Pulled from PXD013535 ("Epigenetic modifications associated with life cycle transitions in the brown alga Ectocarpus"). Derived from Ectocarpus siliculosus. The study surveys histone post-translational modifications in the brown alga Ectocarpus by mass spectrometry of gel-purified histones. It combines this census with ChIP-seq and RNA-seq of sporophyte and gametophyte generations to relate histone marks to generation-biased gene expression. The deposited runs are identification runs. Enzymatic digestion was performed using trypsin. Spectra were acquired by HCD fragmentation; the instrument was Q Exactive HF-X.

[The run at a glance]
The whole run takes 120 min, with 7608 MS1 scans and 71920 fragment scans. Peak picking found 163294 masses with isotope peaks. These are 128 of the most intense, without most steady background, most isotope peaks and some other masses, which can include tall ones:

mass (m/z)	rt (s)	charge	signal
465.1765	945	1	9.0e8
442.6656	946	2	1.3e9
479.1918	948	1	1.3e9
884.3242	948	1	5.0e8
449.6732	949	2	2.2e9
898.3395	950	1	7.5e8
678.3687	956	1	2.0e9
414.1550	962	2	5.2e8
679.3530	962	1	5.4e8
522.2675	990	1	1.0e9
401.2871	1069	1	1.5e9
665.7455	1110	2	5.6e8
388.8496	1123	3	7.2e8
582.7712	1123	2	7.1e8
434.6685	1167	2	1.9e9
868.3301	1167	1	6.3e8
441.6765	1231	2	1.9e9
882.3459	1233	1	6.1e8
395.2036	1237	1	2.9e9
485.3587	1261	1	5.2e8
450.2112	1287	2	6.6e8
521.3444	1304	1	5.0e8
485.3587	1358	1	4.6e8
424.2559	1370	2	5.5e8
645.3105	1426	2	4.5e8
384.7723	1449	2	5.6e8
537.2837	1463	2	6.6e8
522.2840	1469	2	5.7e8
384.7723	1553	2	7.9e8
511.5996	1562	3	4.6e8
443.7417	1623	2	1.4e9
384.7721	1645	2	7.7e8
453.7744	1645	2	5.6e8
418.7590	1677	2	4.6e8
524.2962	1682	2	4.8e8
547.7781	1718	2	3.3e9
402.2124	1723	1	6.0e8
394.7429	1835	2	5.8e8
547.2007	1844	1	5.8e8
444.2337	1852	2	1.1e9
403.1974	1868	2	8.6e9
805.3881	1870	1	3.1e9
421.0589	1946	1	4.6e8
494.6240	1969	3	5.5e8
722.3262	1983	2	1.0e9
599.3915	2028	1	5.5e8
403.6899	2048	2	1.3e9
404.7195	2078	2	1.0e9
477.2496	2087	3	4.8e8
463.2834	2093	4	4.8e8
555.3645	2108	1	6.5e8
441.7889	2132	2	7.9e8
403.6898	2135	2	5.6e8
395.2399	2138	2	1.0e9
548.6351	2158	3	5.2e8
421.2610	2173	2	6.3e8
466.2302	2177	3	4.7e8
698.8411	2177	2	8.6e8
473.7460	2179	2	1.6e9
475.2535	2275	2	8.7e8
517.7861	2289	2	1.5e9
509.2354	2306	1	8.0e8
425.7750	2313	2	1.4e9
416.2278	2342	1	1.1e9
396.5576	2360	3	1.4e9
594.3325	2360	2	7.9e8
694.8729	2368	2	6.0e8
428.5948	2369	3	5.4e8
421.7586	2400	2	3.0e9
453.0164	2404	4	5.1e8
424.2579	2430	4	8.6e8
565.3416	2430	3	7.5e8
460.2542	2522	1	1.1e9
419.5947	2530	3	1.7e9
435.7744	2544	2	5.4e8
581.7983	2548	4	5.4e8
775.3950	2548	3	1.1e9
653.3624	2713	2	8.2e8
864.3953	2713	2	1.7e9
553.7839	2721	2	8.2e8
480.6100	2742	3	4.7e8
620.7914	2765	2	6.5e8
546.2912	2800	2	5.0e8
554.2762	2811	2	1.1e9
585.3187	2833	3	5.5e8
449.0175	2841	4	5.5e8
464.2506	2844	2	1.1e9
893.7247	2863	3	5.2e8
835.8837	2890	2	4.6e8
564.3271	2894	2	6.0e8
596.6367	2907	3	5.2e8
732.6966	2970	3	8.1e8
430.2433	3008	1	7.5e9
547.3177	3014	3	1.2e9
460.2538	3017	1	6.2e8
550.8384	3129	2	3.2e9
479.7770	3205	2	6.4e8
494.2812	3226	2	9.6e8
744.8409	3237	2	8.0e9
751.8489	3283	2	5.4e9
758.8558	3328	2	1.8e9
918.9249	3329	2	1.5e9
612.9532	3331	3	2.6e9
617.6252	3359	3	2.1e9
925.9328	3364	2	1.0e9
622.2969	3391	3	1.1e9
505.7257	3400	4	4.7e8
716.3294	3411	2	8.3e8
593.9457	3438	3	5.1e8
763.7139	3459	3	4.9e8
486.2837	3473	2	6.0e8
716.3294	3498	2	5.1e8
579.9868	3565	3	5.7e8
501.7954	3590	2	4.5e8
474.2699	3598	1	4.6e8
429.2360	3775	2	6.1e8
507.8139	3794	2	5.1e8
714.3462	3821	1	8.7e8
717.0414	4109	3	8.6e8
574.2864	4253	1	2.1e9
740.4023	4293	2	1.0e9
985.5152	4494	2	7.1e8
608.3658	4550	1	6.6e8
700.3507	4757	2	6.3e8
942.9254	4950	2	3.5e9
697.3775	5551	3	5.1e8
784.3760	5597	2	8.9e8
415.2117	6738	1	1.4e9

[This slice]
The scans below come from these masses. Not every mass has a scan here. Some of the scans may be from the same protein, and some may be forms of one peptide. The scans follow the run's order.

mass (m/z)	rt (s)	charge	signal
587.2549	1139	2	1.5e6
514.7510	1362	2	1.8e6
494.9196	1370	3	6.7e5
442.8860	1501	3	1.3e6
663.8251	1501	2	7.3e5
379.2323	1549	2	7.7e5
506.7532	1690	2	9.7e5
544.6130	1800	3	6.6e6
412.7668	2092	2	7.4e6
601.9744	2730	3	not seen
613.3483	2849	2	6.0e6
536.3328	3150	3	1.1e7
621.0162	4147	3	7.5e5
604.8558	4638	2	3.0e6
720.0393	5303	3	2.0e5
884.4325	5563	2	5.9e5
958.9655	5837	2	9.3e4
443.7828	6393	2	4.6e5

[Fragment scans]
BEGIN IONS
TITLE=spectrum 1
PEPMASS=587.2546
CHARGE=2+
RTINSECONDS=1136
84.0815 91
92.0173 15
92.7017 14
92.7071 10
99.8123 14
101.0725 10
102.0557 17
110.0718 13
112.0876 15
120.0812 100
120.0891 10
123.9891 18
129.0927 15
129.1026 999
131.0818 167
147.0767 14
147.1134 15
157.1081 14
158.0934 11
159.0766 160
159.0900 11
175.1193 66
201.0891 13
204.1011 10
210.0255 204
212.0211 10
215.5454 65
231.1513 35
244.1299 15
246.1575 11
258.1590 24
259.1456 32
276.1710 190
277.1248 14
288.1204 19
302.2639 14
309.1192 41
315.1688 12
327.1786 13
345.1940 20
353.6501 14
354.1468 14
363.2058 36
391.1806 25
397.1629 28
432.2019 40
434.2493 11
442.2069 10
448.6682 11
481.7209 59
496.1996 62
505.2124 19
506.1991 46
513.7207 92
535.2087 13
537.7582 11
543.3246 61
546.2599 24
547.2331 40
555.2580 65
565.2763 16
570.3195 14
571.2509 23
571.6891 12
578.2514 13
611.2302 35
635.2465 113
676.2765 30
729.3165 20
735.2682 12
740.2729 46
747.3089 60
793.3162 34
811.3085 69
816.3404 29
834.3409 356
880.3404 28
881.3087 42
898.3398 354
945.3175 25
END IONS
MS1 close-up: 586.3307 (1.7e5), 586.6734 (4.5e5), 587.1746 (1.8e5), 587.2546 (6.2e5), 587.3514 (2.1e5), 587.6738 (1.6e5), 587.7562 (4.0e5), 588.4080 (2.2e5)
Peptide matches: not identified

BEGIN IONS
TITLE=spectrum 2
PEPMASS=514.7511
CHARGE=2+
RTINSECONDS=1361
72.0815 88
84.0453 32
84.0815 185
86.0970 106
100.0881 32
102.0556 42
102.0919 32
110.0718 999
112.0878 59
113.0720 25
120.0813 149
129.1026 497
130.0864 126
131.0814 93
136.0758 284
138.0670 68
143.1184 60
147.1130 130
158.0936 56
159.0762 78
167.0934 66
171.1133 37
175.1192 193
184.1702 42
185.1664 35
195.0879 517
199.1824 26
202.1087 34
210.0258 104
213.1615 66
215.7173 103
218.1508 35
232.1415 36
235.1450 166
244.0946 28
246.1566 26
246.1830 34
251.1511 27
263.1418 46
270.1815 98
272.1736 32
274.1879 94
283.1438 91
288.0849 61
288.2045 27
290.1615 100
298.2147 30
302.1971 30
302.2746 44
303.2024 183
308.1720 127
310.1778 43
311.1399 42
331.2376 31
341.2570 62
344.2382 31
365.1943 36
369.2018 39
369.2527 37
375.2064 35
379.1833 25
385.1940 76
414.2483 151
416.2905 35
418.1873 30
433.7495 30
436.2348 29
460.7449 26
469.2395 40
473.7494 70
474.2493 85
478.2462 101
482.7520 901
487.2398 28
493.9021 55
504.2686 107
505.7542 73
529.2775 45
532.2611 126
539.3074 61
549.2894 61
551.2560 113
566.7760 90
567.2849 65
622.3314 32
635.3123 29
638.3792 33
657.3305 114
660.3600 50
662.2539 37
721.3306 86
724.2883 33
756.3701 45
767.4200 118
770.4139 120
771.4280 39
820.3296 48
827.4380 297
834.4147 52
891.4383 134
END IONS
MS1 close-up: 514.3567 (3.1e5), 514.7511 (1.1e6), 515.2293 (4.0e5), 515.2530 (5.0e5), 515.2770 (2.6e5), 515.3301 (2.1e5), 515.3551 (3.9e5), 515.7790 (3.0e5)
Peptide matches:
1. HGIQDVGM(ox)R (0.99)
Ion assignments:
y1 175.1192
y4 478.2462
y6 721.3306
y7 834.4147
y8 891.4383
b2 195.0879
b3 308.1720
b4 436.2348
b5 551.2560
y1-NH3 158.0936
y4-CH4SO 414.2483
y5-CH4SO 529.2775
y6-CH4SO 657.3305
y7-CH4SO 770.4139
y8-CH4SO 827.4380
b3-H2O 290.1615
a2 167.0934
prec-CH4SO++ 482.7520
V immonium 72.0815
Q-NH3 immonium 84.0453
L/I immonium 86.0970
H immonium 110.0718
R-NH3 immonium 112.0878

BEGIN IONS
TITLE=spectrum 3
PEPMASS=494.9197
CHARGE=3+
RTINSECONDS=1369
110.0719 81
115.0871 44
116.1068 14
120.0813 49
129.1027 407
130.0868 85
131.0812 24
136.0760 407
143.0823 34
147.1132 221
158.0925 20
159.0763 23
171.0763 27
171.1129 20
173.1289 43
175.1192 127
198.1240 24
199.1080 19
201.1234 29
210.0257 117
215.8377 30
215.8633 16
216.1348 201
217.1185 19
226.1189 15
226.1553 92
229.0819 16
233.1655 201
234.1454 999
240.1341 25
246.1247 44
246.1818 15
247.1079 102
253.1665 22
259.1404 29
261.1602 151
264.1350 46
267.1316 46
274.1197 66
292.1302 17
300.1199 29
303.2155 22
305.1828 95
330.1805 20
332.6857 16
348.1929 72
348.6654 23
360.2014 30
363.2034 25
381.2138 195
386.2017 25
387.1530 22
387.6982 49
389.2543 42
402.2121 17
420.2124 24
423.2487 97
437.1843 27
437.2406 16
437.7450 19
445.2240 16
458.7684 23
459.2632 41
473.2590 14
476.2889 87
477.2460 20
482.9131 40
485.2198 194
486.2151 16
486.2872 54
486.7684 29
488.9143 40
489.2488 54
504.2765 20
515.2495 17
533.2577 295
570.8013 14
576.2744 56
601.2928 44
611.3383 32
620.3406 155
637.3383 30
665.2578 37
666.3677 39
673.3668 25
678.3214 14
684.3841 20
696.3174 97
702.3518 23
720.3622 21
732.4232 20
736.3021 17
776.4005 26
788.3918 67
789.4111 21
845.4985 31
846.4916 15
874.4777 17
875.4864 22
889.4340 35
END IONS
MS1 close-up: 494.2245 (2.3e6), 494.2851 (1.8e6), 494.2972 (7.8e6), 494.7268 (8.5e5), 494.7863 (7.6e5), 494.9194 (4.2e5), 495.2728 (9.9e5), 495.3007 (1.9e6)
Peptide matches:
1. EGGVHSLHSFEKR (0.45)
Ion assignments:
y1 175.1192
y2 303.2155
y5 666.3677
y6++ 402.2121
y9++ 570.8013
y10++ 620.3406
y1-NH3 158.0925
y10-H2O++ 611.3383
a2 159.0763
prec-H2O+++ 488.9143
prec-NH3+++ 489.2488
H immonium 110.0719
F immonium 120.0813

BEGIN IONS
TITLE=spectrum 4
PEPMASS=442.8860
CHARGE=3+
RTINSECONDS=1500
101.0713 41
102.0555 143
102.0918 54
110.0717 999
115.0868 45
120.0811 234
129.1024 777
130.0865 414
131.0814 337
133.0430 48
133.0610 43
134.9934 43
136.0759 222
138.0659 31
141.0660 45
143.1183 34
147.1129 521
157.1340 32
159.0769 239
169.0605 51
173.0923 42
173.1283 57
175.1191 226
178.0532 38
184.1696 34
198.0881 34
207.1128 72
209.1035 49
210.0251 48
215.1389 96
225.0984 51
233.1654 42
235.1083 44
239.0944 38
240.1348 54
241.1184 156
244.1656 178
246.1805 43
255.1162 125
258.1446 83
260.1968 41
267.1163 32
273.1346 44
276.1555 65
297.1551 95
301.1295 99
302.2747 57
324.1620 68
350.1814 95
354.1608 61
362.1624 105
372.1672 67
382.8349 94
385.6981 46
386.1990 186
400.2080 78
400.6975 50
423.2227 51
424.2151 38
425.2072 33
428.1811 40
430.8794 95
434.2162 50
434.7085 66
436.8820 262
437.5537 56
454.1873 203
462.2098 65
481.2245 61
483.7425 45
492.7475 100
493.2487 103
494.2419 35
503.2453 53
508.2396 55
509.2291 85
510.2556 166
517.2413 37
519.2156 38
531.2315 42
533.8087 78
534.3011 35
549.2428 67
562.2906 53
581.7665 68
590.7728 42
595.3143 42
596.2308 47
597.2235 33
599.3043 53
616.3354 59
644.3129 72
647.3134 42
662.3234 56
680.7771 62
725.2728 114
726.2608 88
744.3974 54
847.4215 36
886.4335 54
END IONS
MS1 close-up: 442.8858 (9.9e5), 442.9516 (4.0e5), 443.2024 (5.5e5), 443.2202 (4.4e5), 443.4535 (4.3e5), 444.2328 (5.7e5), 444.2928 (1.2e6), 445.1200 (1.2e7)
Peptide matches:
1. EGGVHSLHSFEK (0.99)
Ion assignments:
y1 147.1129
y2 276.1555
y3 423.2227
y4 510.2556
y5 647.3134
y5++ 324.1620
y7 847.4215
y7++ 424.2151
y8++ 492.7475
y11++ 599.3043
b11++ 590.7728
y1-H2O 129.1024
y1-NH3 130.0865
y2-H2O 258.1446
y8-H2O++ 483.7425
b2-H2O 169.0605
b5-H2O 462.2098
b6-H2O 549.2428
b7-H2O 662.3234
b10-H2O++ 517.2413
b11-H2O++ 581.7665
a1 102.0555
a2 159.0769
prec-H2O+++ 436.8820
internal SF-CO 207.1128
internal HS 225.0984
internal SF 235.1083
internal HSF 372.1672
H immonium 110.0717
F immonium 120.0811
y8++ M+1 493.2487

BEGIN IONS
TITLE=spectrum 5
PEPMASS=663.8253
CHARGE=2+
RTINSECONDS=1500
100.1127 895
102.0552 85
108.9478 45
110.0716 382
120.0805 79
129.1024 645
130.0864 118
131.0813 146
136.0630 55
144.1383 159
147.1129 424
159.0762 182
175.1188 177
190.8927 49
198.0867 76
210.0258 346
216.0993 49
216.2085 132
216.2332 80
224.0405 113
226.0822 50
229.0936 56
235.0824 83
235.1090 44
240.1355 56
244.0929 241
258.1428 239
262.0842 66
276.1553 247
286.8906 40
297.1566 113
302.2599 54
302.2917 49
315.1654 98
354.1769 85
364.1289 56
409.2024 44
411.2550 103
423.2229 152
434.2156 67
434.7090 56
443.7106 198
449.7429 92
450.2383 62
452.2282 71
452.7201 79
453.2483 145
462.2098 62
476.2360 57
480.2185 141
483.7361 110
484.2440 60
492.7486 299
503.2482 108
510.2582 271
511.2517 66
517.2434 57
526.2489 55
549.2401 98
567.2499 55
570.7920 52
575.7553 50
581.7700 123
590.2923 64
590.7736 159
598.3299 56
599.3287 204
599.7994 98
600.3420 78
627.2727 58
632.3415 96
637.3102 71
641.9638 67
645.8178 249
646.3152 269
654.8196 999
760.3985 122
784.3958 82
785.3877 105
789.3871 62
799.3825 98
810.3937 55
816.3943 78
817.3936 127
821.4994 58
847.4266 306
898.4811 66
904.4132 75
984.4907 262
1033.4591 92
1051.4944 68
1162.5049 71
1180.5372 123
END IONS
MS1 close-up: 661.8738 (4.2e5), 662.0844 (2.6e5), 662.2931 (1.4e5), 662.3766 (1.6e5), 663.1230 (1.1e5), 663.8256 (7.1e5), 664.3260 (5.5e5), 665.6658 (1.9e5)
The same neutral mass as scan 4, in a different charge state and at about the same time. The peaks in common include that scan's b11++, y1, y2, y3, y4, y7 and y8++.
Peptide matches:
1. EGGVHSLHSFEK (0.99)
Ion assignments:
y1 147.1129
y2 276.1553
y3 423.2229
y4 510.2582
y6 760.3985
y7 847.4266
y8 984.4907
y8++ 492.7486
y10++ 570.7920
b3 244.0929
b5 480.2185
b6 567.2499
b8 817.3936
b8++ 409.2024
b9++ 452.7201
b10 1051.4944
b10++ 526.2489
b11 1180.5372
b11++ 590.7736
y1-H2O 129.1024
y1-NH3 130.0864
y2-H2O 258.1428
y11-H2O++ 590.2923
b3-H2O 226.0822
b5-H2O 462.2098
b6-H2O 549.2401
b8-H2O 799.3825
b9-H2O++ 443.7106
b10-H2O++ 517.2434
b11-H2O++ 581.7700
a1 102.0552
a2 159.0762
a3 216.0993
a5 452.2282
prec-H2O++ 654.8196
internal SF 235.1090
H immonium 110.0716
F immonium 120.0805

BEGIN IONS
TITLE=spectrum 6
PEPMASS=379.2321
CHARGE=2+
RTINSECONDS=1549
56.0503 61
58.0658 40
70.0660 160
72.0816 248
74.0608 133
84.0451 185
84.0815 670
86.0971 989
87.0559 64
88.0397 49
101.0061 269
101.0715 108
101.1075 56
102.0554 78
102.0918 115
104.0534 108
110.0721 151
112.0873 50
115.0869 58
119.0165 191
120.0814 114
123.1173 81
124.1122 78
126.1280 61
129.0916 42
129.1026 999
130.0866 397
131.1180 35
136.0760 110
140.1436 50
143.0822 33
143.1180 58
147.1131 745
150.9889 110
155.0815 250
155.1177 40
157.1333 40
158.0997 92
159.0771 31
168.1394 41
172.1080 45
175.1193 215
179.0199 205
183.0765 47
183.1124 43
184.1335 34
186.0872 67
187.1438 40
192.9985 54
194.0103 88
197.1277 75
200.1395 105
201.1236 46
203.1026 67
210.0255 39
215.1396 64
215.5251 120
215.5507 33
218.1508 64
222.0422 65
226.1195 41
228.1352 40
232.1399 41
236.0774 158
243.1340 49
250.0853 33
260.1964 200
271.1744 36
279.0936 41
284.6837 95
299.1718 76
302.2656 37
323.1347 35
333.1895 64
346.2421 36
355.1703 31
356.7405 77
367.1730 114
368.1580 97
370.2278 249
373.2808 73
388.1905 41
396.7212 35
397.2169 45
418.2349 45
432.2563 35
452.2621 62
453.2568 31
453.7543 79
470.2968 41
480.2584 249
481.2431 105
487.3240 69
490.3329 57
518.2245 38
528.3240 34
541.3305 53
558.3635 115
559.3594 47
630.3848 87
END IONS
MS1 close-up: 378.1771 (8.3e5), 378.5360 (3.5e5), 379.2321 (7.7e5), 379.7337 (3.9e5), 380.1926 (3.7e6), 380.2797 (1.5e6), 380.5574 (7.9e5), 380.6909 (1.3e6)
Peptide matches:
1. QAANLIK (0.85)
Ion assignments:
y1 147.1131
y2 260.1964
y3 373.2808
y4 487.3240
y5 558.3635
y1-H2O 129.1026
y1-NH3 130.0866
y4-NH3 470.2968
y5-NH3 541.3305
y5-NH3++ 271.1744
b2-NH3 183.0765
b4-H2O 367.1730
b4-NH3 368.1580
b5-H2O 480.2584
b5-NH3 481.2431
a1 101.0715
a2 172.1080
prec-H2O++ 370.2278
internal ANL 299.1718
Q-NH3 immonium 84.0451
K-NH3 immonium 84.0815
L/I immonium 86.0971
N immonium 87.0559
K immonium 101.1075

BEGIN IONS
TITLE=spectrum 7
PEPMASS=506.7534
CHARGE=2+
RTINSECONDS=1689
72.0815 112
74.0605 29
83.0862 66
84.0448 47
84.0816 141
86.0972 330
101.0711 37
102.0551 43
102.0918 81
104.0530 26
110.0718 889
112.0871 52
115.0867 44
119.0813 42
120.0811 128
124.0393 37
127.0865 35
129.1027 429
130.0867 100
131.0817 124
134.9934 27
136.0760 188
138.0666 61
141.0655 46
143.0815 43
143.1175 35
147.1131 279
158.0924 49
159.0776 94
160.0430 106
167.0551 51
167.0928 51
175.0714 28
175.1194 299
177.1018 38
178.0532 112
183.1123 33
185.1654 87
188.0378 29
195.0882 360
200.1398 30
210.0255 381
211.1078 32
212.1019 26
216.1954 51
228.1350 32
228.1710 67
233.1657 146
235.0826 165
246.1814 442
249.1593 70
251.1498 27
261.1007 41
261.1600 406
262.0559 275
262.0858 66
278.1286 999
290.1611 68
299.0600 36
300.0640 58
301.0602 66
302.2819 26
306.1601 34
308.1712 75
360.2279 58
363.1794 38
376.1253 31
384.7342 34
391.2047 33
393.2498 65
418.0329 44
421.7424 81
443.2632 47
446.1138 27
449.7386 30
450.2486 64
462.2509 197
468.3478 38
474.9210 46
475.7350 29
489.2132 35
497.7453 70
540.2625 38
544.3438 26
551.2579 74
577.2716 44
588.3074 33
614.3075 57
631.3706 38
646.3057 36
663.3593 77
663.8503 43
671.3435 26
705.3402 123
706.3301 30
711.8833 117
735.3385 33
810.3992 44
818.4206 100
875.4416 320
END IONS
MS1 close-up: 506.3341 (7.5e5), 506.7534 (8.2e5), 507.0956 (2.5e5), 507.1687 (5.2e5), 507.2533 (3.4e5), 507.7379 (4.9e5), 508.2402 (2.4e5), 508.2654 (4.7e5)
Against scan 2, the neutral mass is about 16.00 Da lighter. Recurring here: scan 2's b2, b3, b5 and y1. Moved by the same mass: that scan's y4 to 462.2509, y6 to 705.3402, y7 to 818.4206, y8 to 875.4416.
Peptide matches:
1. HGIQDVGMR (0.99)
Ion assignments:
y1 175.1194
y2 306.1601
y3 363.1794
y4 462.2509
y5 577.2716
y6 705.3402
y7 818.4206
y8 875.4416
b2 195.0882
b3 308.1712
b5 551.2579
y1-NH3 158.0924
b3-H2O 290.1611
a2 167.0928
prec-H2O++ 497.7453
V immonium 72.0815
Q-NH3 immonium 84.0448
L/I immonium 86.0972
Q immonium 101.0711
M immonium 104.0530
H immonium 110.0718
R-NH3 immonium 112.0871

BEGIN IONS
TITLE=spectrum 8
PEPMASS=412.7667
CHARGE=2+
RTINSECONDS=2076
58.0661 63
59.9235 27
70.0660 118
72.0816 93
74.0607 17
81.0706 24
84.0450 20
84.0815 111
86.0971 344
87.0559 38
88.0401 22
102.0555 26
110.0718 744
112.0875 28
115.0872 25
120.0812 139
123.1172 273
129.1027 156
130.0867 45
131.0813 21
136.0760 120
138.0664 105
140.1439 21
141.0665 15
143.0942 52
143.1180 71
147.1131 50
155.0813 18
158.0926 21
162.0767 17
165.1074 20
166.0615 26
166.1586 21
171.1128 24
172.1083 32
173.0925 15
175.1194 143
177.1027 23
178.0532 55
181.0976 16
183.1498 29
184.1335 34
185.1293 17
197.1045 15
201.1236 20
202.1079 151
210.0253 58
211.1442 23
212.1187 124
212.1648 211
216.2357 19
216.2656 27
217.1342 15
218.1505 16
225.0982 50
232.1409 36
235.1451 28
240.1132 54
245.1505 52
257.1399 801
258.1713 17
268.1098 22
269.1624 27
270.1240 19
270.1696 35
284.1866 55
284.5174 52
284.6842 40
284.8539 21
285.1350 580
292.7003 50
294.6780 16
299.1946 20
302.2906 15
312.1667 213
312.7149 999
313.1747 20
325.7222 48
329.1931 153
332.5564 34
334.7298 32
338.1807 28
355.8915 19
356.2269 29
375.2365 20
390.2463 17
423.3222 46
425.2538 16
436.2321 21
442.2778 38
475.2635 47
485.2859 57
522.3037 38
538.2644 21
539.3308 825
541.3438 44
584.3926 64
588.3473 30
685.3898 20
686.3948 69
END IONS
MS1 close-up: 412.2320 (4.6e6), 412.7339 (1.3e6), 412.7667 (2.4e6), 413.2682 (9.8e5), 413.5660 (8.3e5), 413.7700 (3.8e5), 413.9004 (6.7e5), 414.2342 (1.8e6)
Peptide matches: no reliable match

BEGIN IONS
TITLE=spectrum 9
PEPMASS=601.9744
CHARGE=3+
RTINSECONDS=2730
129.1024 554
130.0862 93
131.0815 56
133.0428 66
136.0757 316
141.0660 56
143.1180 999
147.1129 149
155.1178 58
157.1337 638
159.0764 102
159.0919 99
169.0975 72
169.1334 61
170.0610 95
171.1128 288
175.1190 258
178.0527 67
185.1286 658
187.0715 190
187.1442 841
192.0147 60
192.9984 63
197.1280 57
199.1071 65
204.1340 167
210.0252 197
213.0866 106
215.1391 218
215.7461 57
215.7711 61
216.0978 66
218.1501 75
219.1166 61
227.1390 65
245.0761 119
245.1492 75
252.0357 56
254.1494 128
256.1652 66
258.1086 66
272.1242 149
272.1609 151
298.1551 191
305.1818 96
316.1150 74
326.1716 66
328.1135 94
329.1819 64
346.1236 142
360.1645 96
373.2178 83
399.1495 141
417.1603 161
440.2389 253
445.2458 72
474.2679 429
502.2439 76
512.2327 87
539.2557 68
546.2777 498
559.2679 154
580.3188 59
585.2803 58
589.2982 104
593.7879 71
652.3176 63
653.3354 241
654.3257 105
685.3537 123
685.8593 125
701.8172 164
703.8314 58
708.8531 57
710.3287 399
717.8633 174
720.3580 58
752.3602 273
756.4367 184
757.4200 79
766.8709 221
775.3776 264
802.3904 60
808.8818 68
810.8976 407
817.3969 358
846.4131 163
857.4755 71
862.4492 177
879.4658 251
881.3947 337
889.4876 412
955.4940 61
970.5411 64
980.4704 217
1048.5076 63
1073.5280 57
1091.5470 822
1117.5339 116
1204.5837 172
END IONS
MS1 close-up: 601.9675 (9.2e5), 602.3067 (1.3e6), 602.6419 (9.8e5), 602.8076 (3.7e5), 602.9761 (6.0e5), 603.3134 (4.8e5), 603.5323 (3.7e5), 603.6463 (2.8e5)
Peptide matches: not identified

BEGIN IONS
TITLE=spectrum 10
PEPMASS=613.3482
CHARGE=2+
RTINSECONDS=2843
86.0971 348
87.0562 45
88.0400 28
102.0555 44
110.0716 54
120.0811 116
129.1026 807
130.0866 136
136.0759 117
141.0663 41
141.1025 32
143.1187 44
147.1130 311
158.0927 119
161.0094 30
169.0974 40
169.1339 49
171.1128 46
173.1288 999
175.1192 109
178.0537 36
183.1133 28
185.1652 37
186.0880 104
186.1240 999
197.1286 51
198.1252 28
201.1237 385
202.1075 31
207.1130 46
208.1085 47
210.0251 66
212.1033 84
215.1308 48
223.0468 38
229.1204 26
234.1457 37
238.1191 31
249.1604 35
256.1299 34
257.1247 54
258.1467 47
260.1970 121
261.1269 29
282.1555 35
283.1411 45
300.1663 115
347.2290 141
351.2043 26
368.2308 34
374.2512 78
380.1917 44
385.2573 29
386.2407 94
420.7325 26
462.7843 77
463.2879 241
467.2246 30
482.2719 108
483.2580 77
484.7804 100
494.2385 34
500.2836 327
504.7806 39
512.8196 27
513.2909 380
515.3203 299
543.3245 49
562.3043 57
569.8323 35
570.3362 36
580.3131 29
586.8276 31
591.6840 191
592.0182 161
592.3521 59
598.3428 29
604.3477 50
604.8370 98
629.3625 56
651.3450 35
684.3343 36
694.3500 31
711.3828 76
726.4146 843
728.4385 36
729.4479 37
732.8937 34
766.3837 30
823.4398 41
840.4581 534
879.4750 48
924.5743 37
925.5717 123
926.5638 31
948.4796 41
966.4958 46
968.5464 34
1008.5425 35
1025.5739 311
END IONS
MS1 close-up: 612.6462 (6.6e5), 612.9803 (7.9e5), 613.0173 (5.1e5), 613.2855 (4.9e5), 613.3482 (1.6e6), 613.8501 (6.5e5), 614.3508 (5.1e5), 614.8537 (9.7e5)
Peptide matches: not identified

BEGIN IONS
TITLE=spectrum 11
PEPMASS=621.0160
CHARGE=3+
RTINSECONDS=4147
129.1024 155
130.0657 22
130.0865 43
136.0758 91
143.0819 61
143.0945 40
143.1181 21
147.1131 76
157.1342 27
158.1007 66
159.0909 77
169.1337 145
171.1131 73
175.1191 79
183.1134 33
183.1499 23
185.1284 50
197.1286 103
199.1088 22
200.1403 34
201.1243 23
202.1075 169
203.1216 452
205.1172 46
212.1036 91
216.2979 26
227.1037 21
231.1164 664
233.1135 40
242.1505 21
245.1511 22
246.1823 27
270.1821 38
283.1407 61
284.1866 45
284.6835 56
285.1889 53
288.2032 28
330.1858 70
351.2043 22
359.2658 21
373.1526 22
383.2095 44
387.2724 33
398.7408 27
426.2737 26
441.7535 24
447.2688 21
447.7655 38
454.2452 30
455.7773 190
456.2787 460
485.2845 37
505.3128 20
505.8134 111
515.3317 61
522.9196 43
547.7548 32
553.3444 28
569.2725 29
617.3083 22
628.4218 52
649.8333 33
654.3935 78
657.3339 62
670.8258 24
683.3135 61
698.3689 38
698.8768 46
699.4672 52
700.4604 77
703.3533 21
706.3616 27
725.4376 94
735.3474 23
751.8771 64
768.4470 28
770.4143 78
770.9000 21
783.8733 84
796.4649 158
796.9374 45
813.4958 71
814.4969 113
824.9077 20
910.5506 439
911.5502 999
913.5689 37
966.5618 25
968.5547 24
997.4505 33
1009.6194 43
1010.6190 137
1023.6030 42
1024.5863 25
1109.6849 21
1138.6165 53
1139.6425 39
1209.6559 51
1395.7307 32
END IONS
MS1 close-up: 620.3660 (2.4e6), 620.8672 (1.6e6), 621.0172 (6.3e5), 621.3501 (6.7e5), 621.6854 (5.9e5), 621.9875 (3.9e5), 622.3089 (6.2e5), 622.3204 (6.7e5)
Peptide matches:
1. LGVPVWADGGIAATGHIVK (0.90)
Ion assignments:
y1 147.1131
y2 246.1823
y3 359.2658
y5 553.3444
y6 654.3935
y7 725.4376
y8 796.4649
y8++ 398.7408
y10 966.5618
y11 1023.6030
y12 1138.6165
y13 1209.6559
y14 1395.7307
y14++ 698.3689
b2 171.1131
b3 270.1821
b16++ 751.8771
y1-H2O 129.1024
y1-NH3 130.0865
a2 143.1181
W immonium 159.0909
y14++ M+1 698.8768
Probably co-isolated: MVVPNALQVIR, charge 2, m/z 620.37; its peaks: y1 175.1191, b2 231.1164, y2 288.2032, b3 330.1858, y3 387.2724, y4 515.3317, y7 813.4958, y8 910.5506, y9 1009.6194

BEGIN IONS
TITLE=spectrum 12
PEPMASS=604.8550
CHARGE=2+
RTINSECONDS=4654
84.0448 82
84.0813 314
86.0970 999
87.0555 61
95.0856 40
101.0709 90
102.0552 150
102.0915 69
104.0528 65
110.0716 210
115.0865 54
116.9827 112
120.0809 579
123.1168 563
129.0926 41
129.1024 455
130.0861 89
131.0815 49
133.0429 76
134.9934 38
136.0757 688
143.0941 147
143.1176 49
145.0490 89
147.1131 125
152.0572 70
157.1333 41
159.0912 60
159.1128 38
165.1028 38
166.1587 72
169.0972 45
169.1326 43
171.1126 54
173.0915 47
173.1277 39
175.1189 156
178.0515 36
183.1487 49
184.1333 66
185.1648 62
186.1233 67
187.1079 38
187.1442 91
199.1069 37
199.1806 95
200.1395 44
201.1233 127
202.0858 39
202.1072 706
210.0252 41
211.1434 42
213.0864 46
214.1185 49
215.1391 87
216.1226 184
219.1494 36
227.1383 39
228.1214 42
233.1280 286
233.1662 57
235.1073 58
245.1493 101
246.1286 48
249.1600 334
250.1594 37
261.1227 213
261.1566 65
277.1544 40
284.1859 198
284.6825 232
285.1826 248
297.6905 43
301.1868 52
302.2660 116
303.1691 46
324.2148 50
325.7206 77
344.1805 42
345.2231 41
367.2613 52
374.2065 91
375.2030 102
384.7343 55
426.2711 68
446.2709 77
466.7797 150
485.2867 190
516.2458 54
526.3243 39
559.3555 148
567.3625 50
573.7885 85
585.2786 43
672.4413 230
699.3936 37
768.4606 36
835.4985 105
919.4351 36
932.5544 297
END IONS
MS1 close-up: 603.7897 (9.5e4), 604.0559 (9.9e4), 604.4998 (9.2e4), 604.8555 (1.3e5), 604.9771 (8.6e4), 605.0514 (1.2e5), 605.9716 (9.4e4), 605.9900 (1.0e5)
Peptide matches:
1. YLPYLITGLR (0.99)
Ion assignments:
y1 175.1189
y3 345.2231
y4 446.2709
y5 559.3555
y6 672.4413
y7 835.4985
y8 932.5544
y8++ 466.7797
b2 277.1544
b3 374.2065
a2 249.1600
L/I immonium 86.0970
Y immonium 136.0757

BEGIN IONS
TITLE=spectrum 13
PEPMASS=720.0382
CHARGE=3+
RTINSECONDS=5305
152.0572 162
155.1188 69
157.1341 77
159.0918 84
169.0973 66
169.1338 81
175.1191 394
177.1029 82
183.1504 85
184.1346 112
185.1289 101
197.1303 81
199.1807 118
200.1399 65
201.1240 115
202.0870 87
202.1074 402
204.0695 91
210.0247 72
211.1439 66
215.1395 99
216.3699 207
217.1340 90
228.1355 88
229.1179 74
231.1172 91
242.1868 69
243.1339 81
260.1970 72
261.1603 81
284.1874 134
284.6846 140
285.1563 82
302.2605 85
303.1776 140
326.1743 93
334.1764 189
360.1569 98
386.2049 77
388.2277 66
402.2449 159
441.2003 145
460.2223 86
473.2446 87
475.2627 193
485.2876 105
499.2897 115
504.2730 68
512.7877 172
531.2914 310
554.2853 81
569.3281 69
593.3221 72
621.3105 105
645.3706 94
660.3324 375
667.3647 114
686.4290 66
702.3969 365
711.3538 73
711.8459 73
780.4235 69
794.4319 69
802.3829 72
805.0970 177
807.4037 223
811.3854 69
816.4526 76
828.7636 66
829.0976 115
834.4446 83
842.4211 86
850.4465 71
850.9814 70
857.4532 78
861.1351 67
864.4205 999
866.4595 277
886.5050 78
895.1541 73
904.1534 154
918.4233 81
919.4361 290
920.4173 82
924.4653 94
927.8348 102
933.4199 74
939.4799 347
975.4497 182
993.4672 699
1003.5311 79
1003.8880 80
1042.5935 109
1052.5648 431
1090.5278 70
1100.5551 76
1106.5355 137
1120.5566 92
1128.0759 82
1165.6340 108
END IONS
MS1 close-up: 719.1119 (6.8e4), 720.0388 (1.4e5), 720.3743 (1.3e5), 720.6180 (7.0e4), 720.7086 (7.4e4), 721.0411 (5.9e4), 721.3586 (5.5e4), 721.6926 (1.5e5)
Peptide matches:
1. LKAGEPLDDLLEGFEEVQR (0.99)
Ion assignments:
y1 175.1191
y2 303.1776
y3 402.2449
y4 531.2914
y5 660.3324
y6 807.4037
y7 864.4205
y8 993.4672
y9 1106.5355
b2 242.1868
b5 499.2897
b9 939.4799
b10 1052.5648
b11 1165.6340
y8-H2O 975.4497
b13-H2O++ 667.3647
internal PLD 326.1743
internal KAGE 386.2049
internal PLDD 441.2003
internal PLDDL 554.2853

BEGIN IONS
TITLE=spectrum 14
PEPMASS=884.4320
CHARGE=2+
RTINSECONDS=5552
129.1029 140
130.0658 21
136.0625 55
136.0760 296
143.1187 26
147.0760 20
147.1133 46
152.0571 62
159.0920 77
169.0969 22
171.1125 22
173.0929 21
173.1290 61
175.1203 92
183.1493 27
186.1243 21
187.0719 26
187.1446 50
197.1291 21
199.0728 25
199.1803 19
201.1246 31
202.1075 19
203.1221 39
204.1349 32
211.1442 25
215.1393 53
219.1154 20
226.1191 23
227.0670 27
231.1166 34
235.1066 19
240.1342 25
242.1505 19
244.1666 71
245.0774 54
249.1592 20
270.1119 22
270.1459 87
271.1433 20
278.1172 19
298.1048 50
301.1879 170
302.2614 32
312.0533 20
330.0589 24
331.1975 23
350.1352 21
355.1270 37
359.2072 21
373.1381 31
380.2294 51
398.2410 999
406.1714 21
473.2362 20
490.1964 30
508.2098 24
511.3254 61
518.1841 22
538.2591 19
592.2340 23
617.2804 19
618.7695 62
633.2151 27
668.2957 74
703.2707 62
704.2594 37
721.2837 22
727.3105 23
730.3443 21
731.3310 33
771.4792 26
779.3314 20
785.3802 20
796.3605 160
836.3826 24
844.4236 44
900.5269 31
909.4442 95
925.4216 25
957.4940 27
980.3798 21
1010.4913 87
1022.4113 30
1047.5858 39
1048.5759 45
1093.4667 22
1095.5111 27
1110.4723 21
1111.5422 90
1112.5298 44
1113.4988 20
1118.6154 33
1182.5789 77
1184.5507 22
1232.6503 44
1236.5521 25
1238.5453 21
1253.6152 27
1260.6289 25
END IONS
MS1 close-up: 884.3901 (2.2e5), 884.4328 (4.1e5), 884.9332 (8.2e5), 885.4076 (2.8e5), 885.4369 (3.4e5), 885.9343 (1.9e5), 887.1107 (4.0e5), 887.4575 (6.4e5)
Peptide matches:
1. EDAGYNAFELFLPPGK (0.99)
Ion assignments:
y1 147.1133
y2 204.1349
y3 301.1879
y4 398.2410
y5 511.3254
y7 771.4792
y8 900.5269
y9 1047.5858
y10 1118.6154
b2 245.0774
b4 373.1381
b7 721.2837
b10 1110.4723
y1-H2O 129.1029
y2-H2O 186.1243
y4-H2O 380.2294
b2-H2O 227.0670
b3-H2O 298.1048
b4-H2O 355.1270
b5-H2O 518.1841
b6-NH3 633.2151
b7-H2O 703.2707
b7-NH3 704.2594
b9-NH3 980.3798
b10-NH3 1093.4667
internal LP-CO 183.1493
internal DA 187.0719
internal LP 211.1442
internal AF 219.1154
internal AGYN 406.1714
Y immonium 136.0760

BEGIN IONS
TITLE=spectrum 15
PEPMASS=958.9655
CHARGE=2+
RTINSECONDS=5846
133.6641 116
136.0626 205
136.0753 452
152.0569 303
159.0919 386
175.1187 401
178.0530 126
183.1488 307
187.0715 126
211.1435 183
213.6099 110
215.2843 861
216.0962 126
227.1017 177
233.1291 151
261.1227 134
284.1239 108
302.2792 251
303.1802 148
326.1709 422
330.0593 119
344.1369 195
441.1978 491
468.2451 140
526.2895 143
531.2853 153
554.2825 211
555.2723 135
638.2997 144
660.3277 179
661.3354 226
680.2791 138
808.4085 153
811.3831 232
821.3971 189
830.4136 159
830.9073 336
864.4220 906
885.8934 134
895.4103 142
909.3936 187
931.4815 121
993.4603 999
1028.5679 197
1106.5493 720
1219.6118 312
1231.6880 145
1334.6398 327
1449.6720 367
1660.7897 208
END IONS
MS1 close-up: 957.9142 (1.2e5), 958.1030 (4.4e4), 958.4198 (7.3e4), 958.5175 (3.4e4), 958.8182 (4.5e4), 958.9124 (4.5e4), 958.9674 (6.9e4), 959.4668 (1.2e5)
Against scan 13, this peptide measures about 241.18 Da lighter. Recurring here: scan 13's y1, y2, y4, y5, y7, y8 and y9. Moved by the same mass: scan 13's b10 to 811.3831 (b8 here).
Peptide matches:
1. AGEPLDDLLEGFEEVQR (0.99)
Ion assignments:
y1 175.1187
y2 303.1802
y4 531.2853
y5 660.3277
y7 864.4220
y8 993.4603
y9 1106.5493
y10 1219.6118
y11 1334.6398
y12 1449.6720
y14++ 830.4136
b5 468.2451
b8 811.3831
y14-H2O++ 821.3971
b7-H2O 680.2791
internal PL-CO 183.1488
internal GE 187.0715
internal PL 211.1435
internal EP 227.1017
internal GEP 284.1239
internal PLD 326.1709
internal PLDD 441.1978
internal PLDDL 554.2825

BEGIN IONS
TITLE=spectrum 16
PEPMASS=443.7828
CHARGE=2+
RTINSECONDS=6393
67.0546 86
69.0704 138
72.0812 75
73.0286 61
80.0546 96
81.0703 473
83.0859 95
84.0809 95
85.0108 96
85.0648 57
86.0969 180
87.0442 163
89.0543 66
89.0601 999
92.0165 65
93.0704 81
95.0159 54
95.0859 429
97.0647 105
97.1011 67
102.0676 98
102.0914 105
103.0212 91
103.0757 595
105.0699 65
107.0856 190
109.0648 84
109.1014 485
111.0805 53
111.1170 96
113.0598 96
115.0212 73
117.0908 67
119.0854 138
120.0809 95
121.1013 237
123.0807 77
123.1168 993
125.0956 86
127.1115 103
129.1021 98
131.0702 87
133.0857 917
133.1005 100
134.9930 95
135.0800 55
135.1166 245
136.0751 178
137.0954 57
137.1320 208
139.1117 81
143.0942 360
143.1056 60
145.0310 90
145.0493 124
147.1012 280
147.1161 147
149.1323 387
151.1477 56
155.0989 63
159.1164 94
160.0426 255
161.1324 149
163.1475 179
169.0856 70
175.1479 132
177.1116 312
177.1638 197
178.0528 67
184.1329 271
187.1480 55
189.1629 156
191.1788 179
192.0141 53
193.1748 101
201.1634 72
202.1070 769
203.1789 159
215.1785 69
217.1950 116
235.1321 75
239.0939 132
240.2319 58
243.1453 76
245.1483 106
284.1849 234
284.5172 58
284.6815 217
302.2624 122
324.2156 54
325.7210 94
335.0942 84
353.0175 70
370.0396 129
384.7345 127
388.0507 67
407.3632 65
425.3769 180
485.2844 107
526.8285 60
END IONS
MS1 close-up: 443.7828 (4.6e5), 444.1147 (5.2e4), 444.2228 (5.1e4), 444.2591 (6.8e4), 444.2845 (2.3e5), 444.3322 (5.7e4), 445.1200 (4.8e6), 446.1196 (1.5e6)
Peptide matches: unassigned

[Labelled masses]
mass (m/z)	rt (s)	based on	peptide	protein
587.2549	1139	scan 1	unlabelled	-
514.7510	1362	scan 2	HGIQDVGM(ox)R	Inosine-5'-monophosphate dehydrogenase (D7FXH2)
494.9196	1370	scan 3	EGGVHSLHSFEKR (only a guess)	Inosine-5'-monophosphate dehydrogenase (D7FXH2), if the peptide is right
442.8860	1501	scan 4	EGGVHSLHSFEK	Inosine-5'-monophosphate dehydrogenase (D7FXH2)
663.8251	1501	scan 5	EGGVHSLHSFEK	Inosine-5'-monophosphate dehydrogenase (D7FXH2)
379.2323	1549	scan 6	QAANLIK	Inosine-5'-monophosphate dehydrogenase (D7FXH2)
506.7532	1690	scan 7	HGIQDVGMR	Inosine-5'-monophosphate dehydrogenase (D7FXH2)
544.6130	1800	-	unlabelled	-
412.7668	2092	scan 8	unlabelled	-
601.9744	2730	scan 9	unlabelled	-
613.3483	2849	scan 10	unlabelled	-
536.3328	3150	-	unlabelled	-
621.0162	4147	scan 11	LGVPVWADGGIAATGHIVK	Inosine-5'-monophosphate dehydrogenase (D7FXH2)
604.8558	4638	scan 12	YLPYLITGLR	Inosine-5'-monophosphate dehydrogenase (D7FXH2)
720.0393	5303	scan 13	LKAGEPLDDLLEGFEEVQR	Carboxyvinyl-carboxyphosphonate phosphorylmutase (D7FVV1)
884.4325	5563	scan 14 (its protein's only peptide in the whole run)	EDAGYNAFELFLPPGK	S/T kinase 16 (D7G617) (rests on one peptide)
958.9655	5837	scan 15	AGEPLDDLLEGFEEVQR	Carboxyvinyl-carboxyphosphonate phosphorylmutase (D7FVV1)
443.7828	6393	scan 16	unlabelled	-

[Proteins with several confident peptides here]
- Scans 2, 4, 5, 6, 7, 11 and 12: 5 peptides of Inosine-5'-monophosphate dehydrogenase (Esi_0328_0011, D7FXH2). These scans cover residues 314-320, 362-380, 459-477 and 503-514 of its 517 residues. Scan 3 may belong here too.
- Scans 13 and 15: 2 peptides of Carboxyvinyl-carboxyphosphonate phosphorylmutase (Esi_0003_0046, D7FVV1). These scans cover residues 316-334 of its 351 residues.